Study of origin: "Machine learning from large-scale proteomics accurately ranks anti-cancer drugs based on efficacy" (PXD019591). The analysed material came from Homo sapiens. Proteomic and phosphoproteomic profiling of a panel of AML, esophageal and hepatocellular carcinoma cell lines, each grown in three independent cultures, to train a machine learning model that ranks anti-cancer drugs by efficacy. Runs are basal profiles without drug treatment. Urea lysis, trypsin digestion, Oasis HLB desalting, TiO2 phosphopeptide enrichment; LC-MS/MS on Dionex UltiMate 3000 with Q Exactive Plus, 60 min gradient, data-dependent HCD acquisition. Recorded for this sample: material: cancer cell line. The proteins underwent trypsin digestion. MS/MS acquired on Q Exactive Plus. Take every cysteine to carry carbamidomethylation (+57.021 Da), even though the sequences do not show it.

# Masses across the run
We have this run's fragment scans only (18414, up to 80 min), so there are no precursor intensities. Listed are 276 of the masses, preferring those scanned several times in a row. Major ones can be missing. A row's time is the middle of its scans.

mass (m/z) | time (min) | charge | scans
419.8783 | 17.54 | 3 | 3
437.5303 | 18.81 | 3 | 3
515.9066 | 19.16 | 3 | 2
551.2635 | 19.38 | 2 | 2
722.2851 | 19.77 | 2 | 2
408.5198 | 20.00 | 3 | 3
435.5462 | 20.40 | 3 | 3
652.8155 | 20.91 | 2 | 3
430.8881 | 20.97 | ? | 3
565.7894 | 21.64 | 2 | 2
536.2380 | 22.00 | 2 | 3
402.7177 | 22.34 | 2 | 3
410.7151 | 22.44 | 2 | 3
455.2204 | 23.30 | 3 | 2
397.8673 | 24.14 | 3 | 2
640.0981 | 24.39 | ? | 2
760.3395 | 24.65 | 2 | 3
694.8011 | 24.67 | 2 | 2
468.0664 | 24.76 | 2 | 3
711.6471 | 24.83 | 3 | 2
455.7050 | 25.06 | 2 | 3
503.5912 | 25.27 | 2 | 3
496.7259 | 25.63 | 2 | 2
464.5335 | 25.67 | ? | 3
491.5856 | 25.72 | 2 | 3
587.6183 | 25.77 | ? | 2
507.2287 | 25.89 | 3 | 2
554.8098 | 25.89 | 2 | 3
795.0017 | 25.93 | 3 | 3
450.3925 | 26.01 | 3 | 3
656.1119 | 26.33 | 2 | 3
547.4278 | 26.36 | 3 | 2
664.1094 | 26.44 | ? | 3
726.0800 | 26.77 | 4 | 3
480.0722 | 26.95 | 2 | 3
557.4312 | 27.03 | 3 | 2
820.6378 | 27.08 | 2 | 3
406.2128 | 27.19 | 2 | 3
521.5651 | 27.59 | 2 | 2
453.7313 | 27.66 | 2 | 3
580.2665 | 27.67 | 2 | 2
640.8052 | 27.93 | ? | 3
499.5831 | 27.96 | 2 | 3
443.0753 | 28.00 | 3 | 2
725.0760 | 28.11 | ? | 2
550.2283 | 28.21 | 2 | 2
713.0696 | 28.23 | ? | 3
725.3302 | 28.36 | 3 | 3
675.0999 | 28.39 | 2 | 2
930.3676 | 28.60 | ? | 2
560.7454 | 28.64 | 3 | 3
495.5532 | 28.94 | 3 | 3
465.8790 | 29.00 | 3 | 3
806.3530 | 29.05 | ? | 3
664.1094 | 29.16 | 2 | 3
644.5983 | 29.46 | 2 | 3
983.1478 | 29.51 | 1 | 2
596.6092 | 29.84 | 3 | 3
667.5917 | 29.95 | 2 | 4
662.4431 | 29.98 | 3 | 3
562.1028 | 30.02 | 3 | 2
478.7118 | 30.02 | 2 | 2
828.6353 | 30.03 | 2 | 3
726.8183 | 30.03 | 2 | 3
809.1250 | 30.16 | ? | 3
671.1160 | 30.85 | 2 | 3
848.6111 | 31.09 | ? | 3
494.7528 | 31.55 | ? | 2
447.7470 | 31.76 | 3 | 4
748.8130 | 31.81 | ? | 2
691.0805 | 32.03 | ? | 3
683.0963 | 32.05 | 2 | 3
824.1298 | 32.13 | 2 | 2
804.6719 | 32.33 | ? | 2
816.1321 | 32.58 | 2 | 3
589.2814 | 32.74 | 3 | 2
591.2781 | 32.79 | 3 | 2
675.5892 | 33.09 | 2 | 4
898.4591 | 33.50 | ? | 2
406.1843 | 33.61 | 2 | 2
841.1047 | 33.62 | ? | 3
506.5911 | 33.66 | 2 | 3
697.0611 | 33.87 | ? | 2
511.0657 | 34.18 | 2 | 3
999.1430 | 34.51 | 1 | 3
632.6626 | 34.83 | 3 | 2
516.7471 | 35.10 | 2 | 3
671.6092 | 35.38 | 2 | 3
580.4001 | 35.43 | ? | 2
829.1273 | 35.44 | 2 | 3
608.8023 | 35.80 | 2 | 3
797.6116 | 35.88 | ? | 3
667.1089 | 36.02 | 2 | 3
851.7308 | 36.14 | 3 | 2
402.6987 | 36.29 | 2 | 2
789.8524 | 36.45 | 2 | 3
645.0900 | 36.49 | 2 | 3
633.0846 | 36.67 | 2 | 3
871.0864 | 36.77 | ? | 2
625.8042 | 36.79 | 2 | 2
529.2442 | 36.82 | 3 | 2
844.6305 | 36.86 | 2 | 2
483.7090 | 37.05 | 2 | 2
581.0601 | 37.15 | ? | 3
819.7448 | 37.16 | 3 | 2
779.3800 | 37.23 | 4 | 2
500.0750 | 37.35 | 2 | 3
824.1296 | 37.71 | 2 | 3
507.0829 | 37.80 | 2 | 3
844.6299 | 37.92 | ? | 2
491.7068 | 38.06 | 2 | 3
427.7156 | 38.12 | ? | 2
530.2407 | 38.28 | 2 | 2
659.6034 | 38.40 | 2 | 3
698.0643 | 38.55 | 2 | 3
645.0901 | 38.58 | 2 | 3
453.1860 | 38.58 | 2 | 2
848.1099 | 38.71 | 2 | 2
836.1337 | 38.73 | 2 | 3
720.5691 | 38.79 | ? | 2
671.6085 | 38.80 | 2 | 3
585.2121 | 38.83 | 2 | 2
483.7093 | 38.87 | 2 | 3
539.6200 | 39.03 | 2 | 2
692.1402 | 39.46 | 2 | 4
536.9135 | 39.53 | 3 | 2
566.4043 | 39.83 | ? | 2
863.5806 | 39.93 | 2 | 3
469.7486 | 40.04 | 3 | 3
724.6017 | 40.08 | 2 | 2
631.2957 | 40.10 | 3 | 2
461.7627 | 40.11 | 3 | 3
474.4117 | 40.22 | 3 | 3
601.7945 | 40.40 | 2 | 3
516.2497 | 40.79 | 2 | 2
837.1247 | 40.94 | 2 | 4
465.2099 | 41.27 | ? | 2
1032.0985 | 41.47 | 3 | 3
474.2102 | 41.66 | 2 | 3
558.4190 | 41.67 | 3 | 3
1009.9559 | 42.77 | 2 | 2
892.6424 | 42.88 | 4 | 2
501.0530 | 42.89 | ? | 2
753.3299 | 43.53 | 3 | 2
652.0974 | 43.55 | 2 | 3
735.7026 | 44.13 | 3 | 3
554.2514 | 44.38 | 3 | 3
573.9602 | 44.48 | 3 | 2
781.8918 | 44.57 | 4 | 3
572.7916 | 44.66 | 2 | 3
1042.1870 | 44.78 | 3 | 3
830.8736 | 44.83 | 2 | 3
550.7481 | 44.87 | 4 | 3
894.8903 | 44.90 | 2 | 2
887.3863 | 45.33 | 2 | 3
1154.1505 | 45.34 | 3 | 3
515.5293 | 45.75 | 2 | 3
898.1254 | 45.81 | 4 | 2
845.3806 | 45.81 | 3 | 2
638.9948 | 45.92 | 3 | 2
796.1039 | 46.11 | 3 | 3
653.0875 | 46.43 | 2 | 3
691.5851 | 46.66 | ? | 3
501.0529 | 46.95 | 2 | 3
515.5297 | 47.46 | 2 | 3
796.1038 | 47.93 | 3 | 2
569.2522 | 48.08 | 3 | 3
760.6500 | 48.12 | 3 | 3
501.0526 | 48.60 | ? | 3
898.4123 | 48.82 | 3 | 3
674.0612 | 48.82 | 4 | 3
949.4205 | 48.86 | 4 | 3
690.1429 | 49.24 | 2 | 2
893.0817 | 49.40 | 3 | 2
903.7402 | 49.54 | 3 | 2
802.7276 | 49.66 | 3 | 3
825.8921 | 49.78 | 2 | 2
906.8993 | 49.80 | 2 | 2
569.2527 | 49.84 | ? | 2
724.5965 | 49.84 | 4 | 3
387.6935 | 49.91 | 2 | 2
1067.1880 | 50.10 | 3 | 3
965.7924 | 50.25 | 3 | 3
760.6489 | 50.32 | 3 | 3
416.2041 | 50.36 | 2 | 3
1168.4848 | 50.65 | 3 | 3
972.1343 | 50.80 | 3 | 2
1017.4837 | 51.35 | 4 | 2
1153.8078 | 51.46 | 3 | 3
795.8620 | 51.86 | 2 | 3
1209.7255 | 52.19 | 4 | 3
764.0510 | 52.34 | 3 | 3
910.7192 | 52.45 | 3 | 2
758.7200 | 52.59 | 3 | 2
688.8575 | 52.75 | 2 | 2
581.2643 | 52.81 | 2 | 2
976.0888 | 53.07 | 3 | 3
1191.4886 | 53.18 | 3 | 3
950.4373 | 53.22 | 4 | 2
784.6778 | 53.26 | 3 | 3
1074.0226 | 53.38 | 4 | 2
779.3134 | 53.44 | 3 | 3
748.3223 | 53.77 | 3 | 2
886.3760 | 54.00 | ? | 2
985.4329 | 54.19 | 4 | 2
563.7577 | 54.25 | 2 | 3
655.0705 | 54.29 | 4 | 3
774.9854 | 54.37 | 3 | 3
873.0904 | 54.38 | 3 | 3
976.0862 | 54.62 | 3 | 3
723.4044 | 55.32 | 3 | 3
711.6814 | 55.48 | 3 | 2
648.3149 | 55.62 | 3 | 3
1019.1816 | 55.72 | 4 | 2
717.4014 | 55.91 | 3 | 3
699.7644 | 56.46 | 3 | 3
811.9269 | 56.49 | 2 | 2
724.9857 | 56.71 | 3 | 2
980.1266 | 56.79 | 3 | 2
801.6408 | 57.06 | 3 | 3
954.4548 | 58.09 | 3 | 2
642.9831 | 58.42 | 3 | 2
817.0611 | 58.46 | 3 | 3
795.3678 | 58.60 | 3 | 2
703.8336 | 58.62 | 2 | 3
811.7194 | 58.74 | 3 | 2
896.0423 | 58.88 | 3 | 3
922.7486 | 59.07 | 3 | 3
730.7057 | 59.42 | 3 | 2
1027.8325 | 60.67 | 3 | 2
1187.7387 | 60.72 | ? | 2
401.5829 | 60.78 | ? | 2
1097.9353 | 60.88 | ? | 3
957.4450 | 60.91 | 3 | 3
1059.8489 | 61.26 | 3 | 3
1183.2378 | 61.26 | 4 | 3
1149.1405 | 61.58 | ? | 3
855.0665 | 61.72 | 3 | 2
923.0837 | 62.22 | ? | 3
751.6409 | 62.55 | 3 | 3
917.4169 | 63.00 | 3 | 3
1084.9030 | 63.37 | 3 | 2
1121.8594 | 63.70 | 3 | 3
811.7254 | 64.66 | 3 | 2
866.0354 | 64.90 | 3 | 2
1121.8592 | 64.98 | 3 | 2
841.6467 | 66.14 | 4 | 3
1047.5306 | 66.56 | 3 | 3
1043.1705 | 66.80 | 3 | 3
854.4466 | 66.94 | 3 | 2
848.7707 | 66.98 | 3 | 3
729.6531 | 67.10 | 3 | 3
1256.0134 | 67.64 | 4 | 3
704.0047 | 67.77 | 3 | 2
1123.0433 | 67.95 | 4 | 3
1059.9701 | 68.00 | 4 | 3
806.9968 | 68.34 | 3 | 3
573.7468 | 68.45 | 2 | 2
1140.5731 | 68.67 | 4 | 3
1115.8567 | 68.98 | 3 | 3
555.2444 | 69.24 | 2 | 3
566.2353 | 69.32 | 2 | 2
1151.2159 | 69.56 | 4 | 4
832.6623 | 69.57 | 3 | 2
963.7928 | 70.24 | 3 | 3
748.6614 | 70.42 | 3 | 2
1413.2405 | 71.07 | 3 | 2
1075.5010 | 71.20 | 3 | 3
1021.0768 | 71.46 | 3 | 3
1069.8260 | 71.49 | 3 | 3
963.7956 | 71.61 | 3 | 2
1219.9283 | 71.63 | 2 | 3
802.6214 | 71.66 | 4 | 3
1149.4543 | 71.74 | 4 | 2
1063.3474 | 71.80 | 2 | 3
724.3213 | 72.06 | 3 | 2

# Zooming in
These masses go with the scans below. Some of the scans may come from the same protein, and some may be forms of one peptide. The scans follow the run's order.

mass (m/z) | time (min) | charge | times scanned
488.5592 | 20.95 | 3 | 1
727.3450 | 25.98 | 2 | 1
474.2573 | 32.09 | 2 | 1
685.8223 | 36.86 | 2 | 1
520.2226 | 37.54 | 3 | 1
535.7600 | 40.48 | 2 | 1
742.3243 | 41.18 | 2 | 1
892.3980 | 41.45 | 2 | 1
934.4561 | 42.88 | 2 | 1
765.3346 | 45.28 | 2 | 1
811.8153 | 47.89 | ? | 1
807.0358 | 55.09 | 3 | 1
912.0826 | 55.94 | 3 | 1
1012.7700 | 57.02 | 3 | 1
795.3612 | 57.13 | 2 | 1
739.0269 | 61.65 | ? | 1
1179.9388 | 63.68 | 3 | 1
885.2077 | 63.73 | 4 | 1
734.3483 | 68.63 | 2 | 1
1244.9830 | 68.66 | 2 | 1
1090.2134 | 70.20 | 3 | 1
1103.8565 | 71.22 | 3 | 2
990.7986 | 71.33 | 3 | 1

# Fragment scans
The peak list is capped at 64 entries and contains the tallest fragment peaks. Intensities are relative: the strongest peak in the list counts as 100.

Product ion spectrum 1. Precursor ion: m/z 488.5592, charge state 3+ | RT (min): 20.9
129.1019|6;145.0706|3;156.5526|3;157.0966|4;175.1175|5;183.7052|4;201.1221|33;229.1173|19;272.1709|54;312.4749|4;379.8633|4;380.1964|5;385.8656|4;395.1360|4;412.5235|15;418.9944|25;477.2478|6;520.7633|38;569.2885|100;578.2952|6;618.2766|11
Annotation: 175.1175: y1, 272.1709: y2, 618.2766: y11^2+, 412.5235: y11^3+, 229.1173: b2, 477.2478: y9-98^2+, 520.7633: y10-98^2+, 569.2885: y11-98^2+, 201.1221: a2
Candidate: VEPSSQSPGRS[+79.9663]PR
Confidence: 65%
Other possibilities: VEPSSQS[+79.9663]PGRSPR (prob. 20%); VEPSS[+79.9663]QSPGRSPR (prob. 5%)
From: ELKS/Rab6-interacting/CAST family member 1 (ERC1, Q8IUD2)

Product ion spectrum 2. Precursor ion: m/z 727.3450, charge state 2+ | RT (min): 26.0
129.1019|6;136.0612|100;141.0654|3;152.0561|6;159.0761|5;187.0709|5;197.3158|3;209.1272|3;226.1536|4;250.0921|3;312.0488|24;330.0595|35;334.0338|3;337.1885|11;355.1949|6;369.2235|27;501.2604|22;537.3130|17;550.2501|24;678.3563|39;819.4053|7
Annotation: 369.2235: y3, 537.3130: y5, 550.2501: y11^2+, 226.1536: b2, 355.1949: b3, 501.2604: y11-98^2+, 209.1272: b2-17, 337.1885: b3-18, 819.4053: b9-98, 678.3563: precursor-98^2+
Candidate: KPEPPGSGS[+79.9663]PAPPR
Confidence: 75%
Other possibilities: KPEPPGS[+79.9663]GSPAPPR (prob. 15%)
From: G patch domain-containing protein 8 (GPATCH8, Q9UKJ3)

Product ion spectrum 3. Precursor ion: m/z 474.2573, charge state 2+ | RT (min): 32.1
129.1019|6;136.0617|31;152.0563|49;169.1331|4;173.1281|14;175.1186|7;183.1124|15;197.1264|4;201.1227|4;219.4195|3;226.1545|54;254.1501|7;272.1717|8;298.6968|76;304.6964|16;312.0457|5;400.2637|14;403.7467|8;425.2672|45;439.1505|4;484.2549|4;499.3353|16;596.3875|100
Annotation: 175.1186: y1, 272.1717: y2, 400.2637: y3, 499.3353: y4, 596.3875: y5, 298.6968: y5^2+, 254.1501: b3-98, 425.2672: precursor-98^2+, 169.1331: internal PV-28, 197.1264: internal PV, 226.1545: internal KP
Candidate: AS[+79.9663]LPVKPR
Confidence: 99%
Other possibilities: none found
From: Ras association domain-containing protein 7 (RASSF7, Q02833)

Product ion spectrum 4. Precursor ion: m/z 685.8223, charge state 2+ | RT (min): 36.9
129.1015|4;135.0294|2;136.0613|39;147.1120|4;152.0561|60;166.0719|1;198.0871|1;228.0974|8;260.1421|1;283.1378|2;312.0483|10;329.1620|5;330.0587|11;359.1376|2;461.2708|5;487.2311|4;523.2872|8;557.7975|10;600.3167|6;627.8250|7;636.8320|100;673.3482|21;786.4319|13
Annotation: 147.1120: y1, 461.2708: y4, 673.3482: y6, 786.4319: y7, 523.2872: y9^2+, 129.1015: y1-18, 557.7975: y10-98^2+, 228.0974: b3-98, 359.1376: b4-98, 487.2311: b5-98, 600.3167: b6-98, 636.8320: precursor-98^2+, 260.1421: internal MK
Candidate: SAS[+79.9663]MKLPDNTVK
Confidence: 90%
Other possibilities: S[+79.9663]ASMKLPDNTVK (prob. 10%)
From: Ladinin-1 (LAD1, O00515)

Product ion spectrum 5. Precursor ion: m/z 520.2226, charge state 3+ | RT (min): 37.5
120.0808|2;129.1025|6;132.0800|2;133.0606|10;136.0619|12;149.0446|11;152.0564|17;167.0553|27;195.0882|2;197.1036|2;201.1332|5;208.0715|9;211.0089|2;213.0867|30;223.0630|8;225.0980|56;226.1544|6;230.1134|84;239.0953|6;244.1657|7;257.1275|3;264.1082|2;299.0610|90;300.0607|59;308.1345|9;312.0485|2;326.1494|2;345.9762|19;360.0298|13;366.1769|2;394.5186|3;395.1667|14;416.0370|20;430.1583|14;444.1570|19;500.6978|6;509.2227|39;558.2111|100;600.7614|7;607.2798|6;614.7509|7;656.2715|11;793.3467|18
Annotation: 133.0606: y1, 230.1134: y2, 225.0980: b2, 326.1494: b3, 444.1570: b8^2+, 500.6978: b9^2+, 558.2111: b10^2+, 614.7509: b11^2+, 213.0867: y2-17, 308.1345: b3-18, 395.1667: b4-98, 509.2227: b10-98^2+, 656.2715: b12-18^2+, 197.1036: a2, 366.1769: internal HLD
Candidate: SHTS[+79.9663]EGAHLDITPN
Confidence: 85%
Other possibilities: SHT[+79.9663]SEGAHLDITPN (prob. 10%)
From: Protein NDRG1 (NDRG1, Q92597)

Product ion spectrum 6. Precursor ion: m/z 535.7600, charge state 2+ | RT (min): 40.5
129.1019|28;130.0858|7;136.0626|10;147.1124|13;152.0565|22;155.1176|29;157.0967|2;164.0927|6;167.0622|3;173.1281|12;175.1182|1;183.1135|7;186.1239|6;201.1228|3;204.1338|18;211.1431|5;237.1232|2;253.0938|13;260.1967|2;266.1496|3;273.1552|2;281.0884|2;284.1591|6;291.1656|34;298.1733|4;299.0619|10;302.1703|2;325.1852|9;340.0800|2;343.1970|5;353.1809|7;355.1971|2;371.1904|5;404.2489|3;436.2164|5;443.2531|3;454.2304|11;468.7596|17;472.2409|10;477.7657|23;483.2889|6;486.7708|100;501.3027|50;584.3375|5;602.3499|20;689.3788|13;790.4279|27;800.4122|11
Annotation: 147.1124: y1, 204.1338: y2, 291.1656: y3, 404.2489: y4, 501.3027: y5, 602.3499: y6, 689.3788: y7, 790.4279: y8, 281.0884: b2, 129.1019: y1-18, 130.0858: y1-17, 186.1239: y2-18, 273.1552: y3-18, 483.2889: y5-18, 584.3375: y6-18, 443.2531: y9-18^2+, 183.1135: b2-98, 284.1591: b3-98, 371.1904: b4-98, 472.2409: b5-98, 253.0938: a2, 486.7708: precursor-98^2+, 173.1281: internal LS-28, 201.1228: internal LS, 211.1431: internal PL, 298.1733: internal PLS, 302.1703: internal ITS, 355.1971: internal PLSG
Candidate: S[+79.9663]ITSTPLSGK
Confidence: 98%
Other possibilities: none found
From: Ankycorbin (RAI14, Q9P0K7)

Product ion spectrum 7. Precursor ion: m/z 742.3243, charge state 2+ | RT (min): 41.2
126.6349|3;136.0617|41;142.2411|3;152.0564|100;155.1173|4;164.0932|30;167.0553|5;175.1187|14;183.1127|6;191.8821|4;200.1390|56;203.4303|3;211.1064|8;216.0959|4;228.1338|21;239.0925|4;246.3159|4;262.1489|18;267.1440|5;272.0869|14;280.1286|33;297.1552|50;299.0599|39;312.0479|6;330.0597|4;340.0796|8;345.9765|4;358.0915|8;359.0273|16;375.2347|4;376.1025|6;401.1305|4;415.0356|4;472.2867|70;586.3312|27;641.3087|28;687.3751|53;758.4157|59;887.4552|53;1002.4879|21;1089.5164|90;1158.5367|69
Annotation: 175.1187: y1, 262.1489: y2, 375.2347: y3, 472.2867: y4, 586.3312: y5, 687.3751: y6, 758.4157: y7, 887.4552: y8, 1002.4879: y9, 1089.5164: y10, 228.1338: b2, 1158.5367: y11-98, 211.1064: b2-17, 297.1552: b3-98, 200.1390: a2, 216.0959: internal TN
Candidate: NLS[+79.9663]SDEATNPISR
Confidence: 99%
Other possibilities: none found
From: FMR1-interacting protein NUFIP2 (NUFIP2, Q7Z417)

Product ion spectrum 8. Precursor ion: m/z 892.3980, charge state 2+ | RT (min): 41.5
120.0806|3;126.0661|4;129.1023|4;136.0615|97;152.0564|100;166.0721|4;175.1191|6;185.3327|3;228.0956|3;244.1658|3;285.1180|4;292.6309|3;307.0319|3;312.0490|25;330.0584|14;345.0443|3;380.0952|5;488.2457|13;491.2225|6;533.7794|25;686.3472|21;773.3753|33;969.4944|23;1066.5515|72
Annotation: 175.1191: y1, 488.2457: y4, 686.3472: y6, 773.3753: y7, 969.4944: y9, 1066.5515: y10, 533.7794: y10^2+, 120.0806: F immonium
Candidate: FGSTGST[+79.9663]PPVSPTPSER
Confidence: 30%
Other possibilities: FGSTGS[+79.9663]TPPVSPTPSER (prob. 25%); FGST[+79.9663]GSTPPVSPTPSER (prob. 15%); FGS[+79.9663]TGSTPPVSPTPSER (prob. 15%)
From: Myocardin-related transcription factor A (MRTFA, Q969V6)

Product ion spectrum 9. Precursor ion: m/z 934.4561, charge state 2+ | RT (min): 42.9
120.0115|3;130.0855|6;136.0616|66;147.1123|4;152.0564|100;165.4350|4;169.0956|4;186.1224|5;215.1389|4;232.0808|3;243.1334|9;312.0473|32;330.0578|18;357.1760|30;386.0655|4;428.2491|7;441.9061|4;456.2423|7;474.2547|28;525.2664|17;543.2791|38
Annotation: 147.1123: y1, 474.2547: y4, 243.1334: b2, 357.1760: b3, 456.2423: b4, 543.2791: b5, 130.0855: y1-17, 525.2664: b5-18, 215.1389: a2, 428.2491: a4
Candidate: LENVSQLSLDKS[+79.9663]PTEK
Confidence: 65%
Other possibilities: LENVSQLS[+79.9663]LDKSPTEK (prob. 10%); LENVS[+79.9663]QLSLDKSPTEK (prob. 10%)
From: Poly(ADP-ribose) glycohydrolase (PARG, Q86W56)

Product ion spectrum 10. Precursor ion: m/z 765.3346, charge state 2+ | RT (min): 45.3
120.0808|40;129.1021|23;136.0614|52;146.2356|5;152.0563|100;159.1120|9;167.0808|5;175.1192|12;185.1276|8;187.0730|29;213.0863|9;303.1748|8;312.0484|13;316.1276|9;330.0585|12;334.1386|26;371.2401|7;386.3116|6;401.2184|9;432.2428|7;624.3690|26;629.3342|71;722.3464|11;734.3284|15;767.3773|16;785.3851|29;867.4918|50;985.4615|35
Annotation: 175.1192: y1, 303.1748: y2, 629.3342: y5, 187.0730: b2, 334.1386: b3, 785.3851: y7-98, 985.4615: y9-98, 316.1276: b3-18, 185.1276: internal LA, 120.0808: F immonium
Candidate: EGFLAES[+79.9663]SPQTQR
Confidence: 50%
Other possibilities: EGFLAESS[+79.9663]PQTQR (prob. 45%)
From: Ankyrin repeat and SAM domain-containing protein 3 (ANKS3, Q6ZW76)

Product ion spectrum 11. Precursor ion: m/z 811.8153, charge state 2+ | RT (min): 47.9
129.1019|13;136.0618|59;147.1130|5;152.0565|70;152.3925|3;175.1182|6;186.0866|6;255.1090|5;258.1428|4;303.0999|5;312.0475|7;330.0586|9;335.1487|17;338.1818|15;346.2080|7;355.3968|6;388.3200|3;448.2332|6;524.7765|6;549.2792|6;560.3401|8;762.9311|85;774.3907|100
Annotation: 175.1182: y1, 335.1487: y2, 448.2332: y3, 549.2792: y4, 774.3907: y6, 186.0866: b2, 255.1090: b3-98
Candidate: GQS[+79.9663]TDS[+79.9663]LPQTICR
Confidence: 50%
Other possibilities: GQS[+79.9663]T[+79.9663]DSLPQTICR (prob. 30%); GQST[+79.9663]DS[+79.9663]LPQTICR (prob. 20%)
From: FERM domain-containing protein 6 (FRMD6, Q96NE9)

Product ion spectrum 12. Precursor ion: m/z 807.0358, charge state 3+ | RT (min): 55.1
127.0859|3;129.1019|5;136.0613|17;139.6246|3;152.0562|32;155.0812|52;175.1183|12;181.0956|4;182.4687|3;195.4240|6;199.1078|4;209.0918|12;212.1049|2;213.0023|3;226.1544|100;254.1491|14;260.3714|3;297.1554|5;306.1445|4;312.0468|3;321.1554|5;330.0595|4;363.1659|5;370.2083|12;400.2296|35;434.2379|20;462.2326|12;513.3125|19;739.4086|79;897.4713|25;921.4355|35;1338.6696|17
Annotation: 175.1183: y1, 400.2296: y3, 513.3125: y4, 739.4086: y6, 370.2083: y6^2+, 897.4713: y8, 1338.6696: y12, 209.0918: b2, 306.1445: b3, 363.1659: b4, 462.2326: b5, 181.0956: a2, 434.2379: a5, 127.0859: internal PG-28, 155.0812: internal PG, 199.1078: internal PT, 254.1491: internal PGV
Candidate: [-17.0265]-QPPGVPNGPSS[+79.9663]PTNESAPELPQR
Confidence: 75%
Other possibilities: [-17.0265]-QPPGVPNGPS[+79.9663]SPTNESAPELPQR (prob. 15%)
From: WAS/WASL-interacting protein family member 2 (WIPF2, Q8TF74)

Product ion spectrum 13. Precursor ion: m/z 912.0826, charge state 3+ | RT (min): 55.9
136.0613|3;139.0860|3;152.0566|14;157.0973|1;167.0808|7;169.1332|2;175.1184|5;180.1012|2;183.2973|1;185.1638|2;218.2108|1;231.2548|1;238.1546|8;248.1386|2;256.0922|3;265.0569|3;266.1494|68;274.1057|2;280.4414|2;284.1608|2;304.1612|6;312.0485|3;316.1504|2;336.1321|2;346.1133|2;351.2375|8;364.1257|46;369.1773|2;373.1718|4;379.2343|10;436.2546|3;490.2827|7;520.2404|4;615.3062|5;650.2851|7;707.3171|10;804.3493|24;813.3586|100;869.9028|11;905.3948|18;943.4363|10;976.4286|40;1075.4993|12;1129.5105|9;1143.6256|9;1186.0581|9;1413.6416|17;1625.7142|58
Annotation: 175.1184: y1, 869.9028: y15^2+, 1625.7142: b15, 813.3586: b15^2+, 804.3493: b15-18^2+
Candidate: GKDSYETSQLDDQSAETHSHKQSR
Confidence: 60%
Other possibilities: none found
From: Osteopontin (SPP1, P10451), if the peptide is right

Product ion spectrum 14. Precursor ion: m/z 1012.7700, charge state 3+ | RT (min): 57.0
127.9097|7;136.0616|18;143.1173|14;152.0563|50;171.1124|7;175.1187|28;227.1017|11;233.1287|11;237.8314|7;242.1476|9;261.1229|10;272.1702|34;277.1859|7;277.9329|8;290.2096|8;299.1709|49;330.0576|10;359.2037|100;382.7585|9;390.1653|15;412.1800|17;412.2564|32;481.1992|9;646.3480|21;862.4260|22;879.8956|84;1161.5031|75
Annotation: 175.1187: y1, 272.1702: y2, 359.2037: y3, 646.3480: y6, 862.4260: y8, 171.1124: b2, 299.1709: b3, 412.2564: b4, 1161.5031: y11-98, 879.8956: y17-98^2+, 143.1173: a2, 227.1017: internal EP, 233.1287: internal PY-28, 242.1476: internal IQ, 261.1229: internal PY, 390.1653: internal PYE, 412.1800: internal PEGQ
Candidate: GIQLYDTPYEPEGQSVDS[+79.9663]DSESTVSPR
Confidence: 90%
Other possibilities: none found
From: SH2 domain-containing adapter protein B (SHB, Q15464)

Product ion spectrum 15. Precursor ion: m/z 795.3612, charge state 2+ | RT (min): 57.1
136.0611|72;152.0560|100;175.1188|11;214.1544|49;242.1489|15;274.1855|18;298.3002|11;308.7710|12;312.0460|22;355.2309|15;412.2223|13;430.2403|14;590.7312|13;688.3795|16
Annotation: 175.1188: y1, 274.1855: y2, 242.1489: b2, 355.2309: b3, 430.2403: y4-98, 214.1544: a2
Candidate: QILIACS[+79.9663]PVSS[+79.9663]VR
Confidence: 60%
Other possibilities: QILIACS[+79.9663]PVS[+79.9663]SVR (prob. 30%)
From: Deoxynucleotidyltransferase terminal-interacting protein 2 (DNTTIP2, Q5QJE6)

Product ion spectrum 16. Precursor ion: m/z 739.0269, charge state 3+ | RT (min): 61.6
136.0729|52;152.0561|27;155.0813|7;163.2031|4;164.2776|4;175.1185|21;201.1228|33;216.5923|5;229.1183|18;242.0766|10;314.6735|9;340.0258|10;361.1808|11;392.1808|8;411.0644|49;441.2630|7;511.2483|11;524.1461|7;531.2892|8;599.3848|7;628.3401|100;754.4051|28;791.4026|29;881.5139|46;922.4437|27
Annotation: 175.1185: y1, 361.1808: y3, 531.2892: y5, 628.3401: y6, 314.6735: y6^2+, 791.4026: y7, 922.4437: y8, 229.1183: b2, 392.1808: b3, 201.1228: a2, 155.0813: internal PG, 136.0729: Y immonium
Candidate: DLYANTVLSGGTTMYPGIADR
Confidence: 90%
Other possibilities: none found
From: Actin, cytoplasmic 2 (ACTG1, P63261) (or a close relative)

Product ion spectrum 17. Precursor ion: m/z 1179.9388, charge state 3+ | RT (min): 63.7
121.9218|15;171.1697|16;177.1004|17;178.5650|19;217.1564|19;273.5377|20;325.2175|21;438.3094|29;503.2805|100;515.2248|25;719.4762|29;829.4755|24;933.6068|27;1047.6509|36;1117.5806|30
Annotation: 503.2805: y4, 829.4755: y7, 325.2175: b3, 438.3094: b4, 719.4762: b7, 933.6068: b9, 1047.6509: b10
Candidate: KPVLPALTINPTIAEGPS[+79.9663]PTSEGASEANLVDLQK
Confidence: 30%
Other possibilities: KPVLPALTINPTIAEGPSPTSEGAS[+79.9663]EANLVDLQK (prob. 10%); KPVLPALTINPTIAEGPSPTS[+79.9663]EGASEANLVDLQK (prob. 10%)
From: Dual specificity mitogen-activated protein kinase kinase 2 (MAP2K2, P36507), if the peptide is right

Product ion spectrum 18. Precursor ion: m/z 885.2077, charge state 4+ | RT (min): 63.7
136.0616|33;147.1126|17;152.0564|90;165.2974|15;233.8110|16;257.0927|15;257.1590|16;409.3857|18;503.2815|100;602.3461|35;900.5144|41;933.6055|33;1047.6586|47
Annotation: 147.1126: y1, 503.2815: y4, 602.3461: y5, 900.5144: y8, 933.6055: b9, 1047.6586: b10, 257.1590: y2-18
Candidate: KPVLPALTINPTIAEGPS[+79.9663]PTSEGASEANLVDLQK
Confidence: 35%
Other possibilities: KPVLPALTINPTIAEGPSPTS[+79.9663]EGASEANLVDLQK (prob. 5%); KPVLPALTINPTIAEGPSPTSEGAS[+79.9663]EANLVDLQK (prob. 5%); KPVLPALTINPT[+79.9663]IAEGPSPTSEGASEANLVDLQK (prob. 5%)
From: Dual specificity mitogen-activated protein kinase kinase 2 (MAP2K2, P36507), if the peptide is right

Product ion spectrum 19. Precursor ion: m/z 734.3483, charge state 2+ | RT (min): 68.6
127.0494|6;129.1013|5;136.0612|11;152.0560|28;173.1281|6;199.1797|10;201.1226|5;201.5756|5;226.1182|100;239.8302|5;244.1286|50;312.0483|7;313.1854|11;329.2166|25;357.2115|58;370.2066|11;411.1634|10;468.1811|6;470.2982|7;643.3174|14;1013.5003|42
Annotation: none
Candidate: no reliable match

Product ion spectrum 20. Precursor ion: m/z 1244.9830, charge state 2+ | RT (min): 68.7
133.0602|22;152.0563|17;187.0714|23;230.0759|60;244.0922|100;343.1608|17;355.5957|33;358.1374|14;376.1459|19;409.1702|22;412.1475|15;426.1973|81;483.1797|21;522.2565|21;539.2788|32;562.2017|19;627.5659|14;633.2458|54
Annotation: 133.0602: y1, 376.1459: y4, 562.2017: y6, 633.2458: y7, 230.0759: b2, 343.1608: b3, 244.0922: y2-18, 358.1374: y4-18, 426.1973: b4-18, 539.2788: b5-18, 187.0714: internal GE
Candidate: DNLTLWTS[+79.9663]DTQGDEAEAGEGGEN
Confidence: 25%
Other possibilities: DNLT[+79.9663]LWTSDTQGDEAEAGEGGEN (prob. 25%); DNLTLWTSDT[+79.9663]QGDEAEAGEGGEN (prob. 20%); DNLTLWT[+79.9663]SDTQGDEAEAGEGGEN (prob. 15%)
From: 14-3-3 protein zeta/delta (YWHAZ, P63104)

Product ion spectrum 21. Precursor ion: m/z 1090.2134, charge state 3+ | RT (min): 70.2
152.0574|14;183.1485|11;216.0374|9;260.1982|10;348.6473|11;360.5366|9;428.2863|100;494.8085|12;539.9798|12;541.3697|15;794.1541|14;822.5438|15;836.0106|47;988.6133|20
Annotation: 260.1982: y2, 428.2863: y4, 541.3697: y5, 822.5438: y8, 988.6133: y10-98, 494.8085: y10-98^2+
Candidate: SEAEDLAEPLSSTEGVAPLSQAPS[+79.9663]PLAIPAIK
Confidence: 60%
Other possibilities: none found
From: Nuclear factor related to kappa-B-binding protein (NFRKB, Q6P4R8), if the peptide is right

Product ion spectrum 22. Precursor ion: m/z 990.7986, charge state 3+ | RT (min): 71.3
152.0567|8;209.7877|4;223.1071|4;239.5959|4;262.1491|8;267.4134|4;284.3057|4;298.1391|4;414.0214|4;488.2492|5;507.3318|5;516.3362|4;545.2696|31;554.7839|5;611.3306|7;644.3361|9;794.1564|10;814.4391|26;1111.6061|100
Annotation: 262.1491: y2, 488.2492: y4, 545.2696: y5, 644.3361: y6, 814.4391: y8, 1111.6061: y11, 611.3306: y12-18^2+
Candidate: SY[+79.9663]VSEPELATLSGDMAQPSLGLVGPESR
Confidence: 15%
Other possibilities: S[+79.9663]YVSEPELATLSGDMAQPSLGLVGPESR (prob. 15%); SYVS[+79.9663]EPELATLSGDMAQPSLGLVGPESR (prob. 15%); SYVSEPELATLS[+79.9663]GDMAQPSLGLVGPESR (prob. 10%)
From: Pleckstrin homology domain-containing family A member 7 (PLEKHA7, Q6IQ23), if the peptide is right

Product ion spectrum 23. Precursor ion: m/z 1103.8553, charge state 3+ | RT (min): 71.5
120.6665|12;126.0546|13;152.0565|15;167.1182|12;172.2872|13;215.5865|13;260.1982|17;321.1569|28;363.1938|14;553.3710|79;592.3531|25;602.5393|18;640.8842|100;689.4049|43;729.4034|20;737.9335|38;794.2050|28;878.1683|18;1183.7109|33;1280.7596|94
Annotation: 260.1982: y2, 553.3710: y5, 1183.7109: y11, 592.3531: y11^2+, 1280.7596: y12, 640.8842: y12^2+, 689.4049: y13^2+, 737.9335: y14^2+
Candidate: YPLCSADAAVSTT[+79.9663]PPGS[+79.9663]PPPPPPLPEPPVLK
Confidence: 10%
Other possibilities: YPLCS[+79.9663]ADAAVSTT[+79.9663]PPGSPPPPPPLPEPPVLK (prob. 10%); YPLCSADAAVS[+79.9663]TT[+79.9663]PPGSPPPPPPLPEPPVLK (prob. 10%); YPLCS[+79.9663]ADAAVSTTPPGS[+79.9663]PPPPPPLPEPPVLK (prob. 5%)
From: Death-inducer obliterator 1 (DIDO1, Q9BTC0), if the peptide is right

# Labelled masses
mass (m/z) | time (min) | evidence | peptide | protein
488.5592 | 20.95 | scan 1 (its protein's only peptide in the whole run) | VEPSSQSPGRS[+79.9663]PR (site uncertain) | ERC1 (rests on one peptide)
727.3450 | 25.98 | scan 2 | KPEPPGSGS[+79.9663]PAPPR (site uncertain) | GPATCH8
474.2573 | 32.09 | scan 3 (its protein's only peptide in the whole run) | AS[+79.9663]LPVKPR | RASSF7 (rests on one peptide)
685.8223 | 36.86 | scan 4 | SAS[+79.9663]MKLPDNTVK (site uncertain) | LAD1
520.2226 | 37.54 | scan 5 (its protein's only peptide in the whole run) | SHTS[+79.9663]EGAHLDITPN (site uncertain) | NDRG1 (rests on one peptide)
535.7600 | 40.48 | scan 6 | S[+79.9663]ITSTPLSGK | RAI14
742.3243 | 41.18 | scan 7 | NLS[+79.9663]SDEATNPISR | NUFIP2
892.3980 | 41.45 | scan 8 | FGSTGST[+79.9663]PPVSPTPSER (site uncertain) | MRTFA
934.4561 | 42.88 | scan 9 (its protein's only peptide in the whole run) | LENVSQLSLDKS[+79.9663]PTEK (site uncertain) | PARG (rests on one peptide)
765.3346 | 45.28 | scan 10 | EGFLAES[+79.9663]SPQTQR (site uncertain) | ANKS3
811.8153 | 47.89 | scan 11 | GQS[+79.9663]TDS[+79.9663]LPQTICR (site uncertain) | FRMD6
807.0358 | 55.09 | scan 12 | [-17.0265]-QPPGVPNGPSS[+79.9663]PTNESAPELPQR (site uncertain) | WIPF2
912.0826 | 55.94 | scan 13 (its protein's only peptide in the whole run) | GKDSYETSQLDDQSAETHSHKQSR (uncertain) | SPP1, if the peptide is right (rests on one peptide)
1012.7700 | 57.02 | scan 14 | GIQLYDTPYEPEGQSVDS[+79.9663]DSESTVSPR | SHB
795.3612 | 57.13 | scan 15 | QILIACS[+79.9663]PVSS[+79.9663]VR (site uncertain) | DNTTIP2
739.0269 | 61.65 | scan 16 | DLYANTVLSGGTTMYPGIADR | ACTG1 (or a close relative)
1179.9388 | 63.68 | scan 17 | KPVLPALTINPTIAEGPS[+79.9663]PTSEGASEANLVDLQK (only a guess) | MAP2K2, if the peptide is right
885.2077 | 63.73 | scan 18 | KPVLPALTINPTIAEGPS[+79.9663]PTSEGASEANLVDLQK (only a guess) | MAP2K2, if the peptide is right
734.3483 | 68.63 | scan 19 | no label | -
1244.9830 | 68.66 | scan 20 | DNLTLWTS[+79.9663]DTQGDEAEAGEGGEN (site uncertain) | YWHAZ
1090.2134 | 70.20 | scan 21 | SEAEDLAEPLSSTEGVAPLSQAPS[+79.9663]PLAIPAIK (uncertain) | NFRKB, if the peptide is right
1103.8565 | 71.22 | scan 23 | YPLCSADAAVSTT[+79.9663]PPGS[+79.9663]PPPPPPLPEPPVLK (only a guess) | DIDO1, if the peptide is right
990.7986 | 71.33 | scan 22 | SY[+79.9663]VSEPELATLSGDMAQPSLGLVGPESR (only a guess) | PLEKHA7, if the peptide is right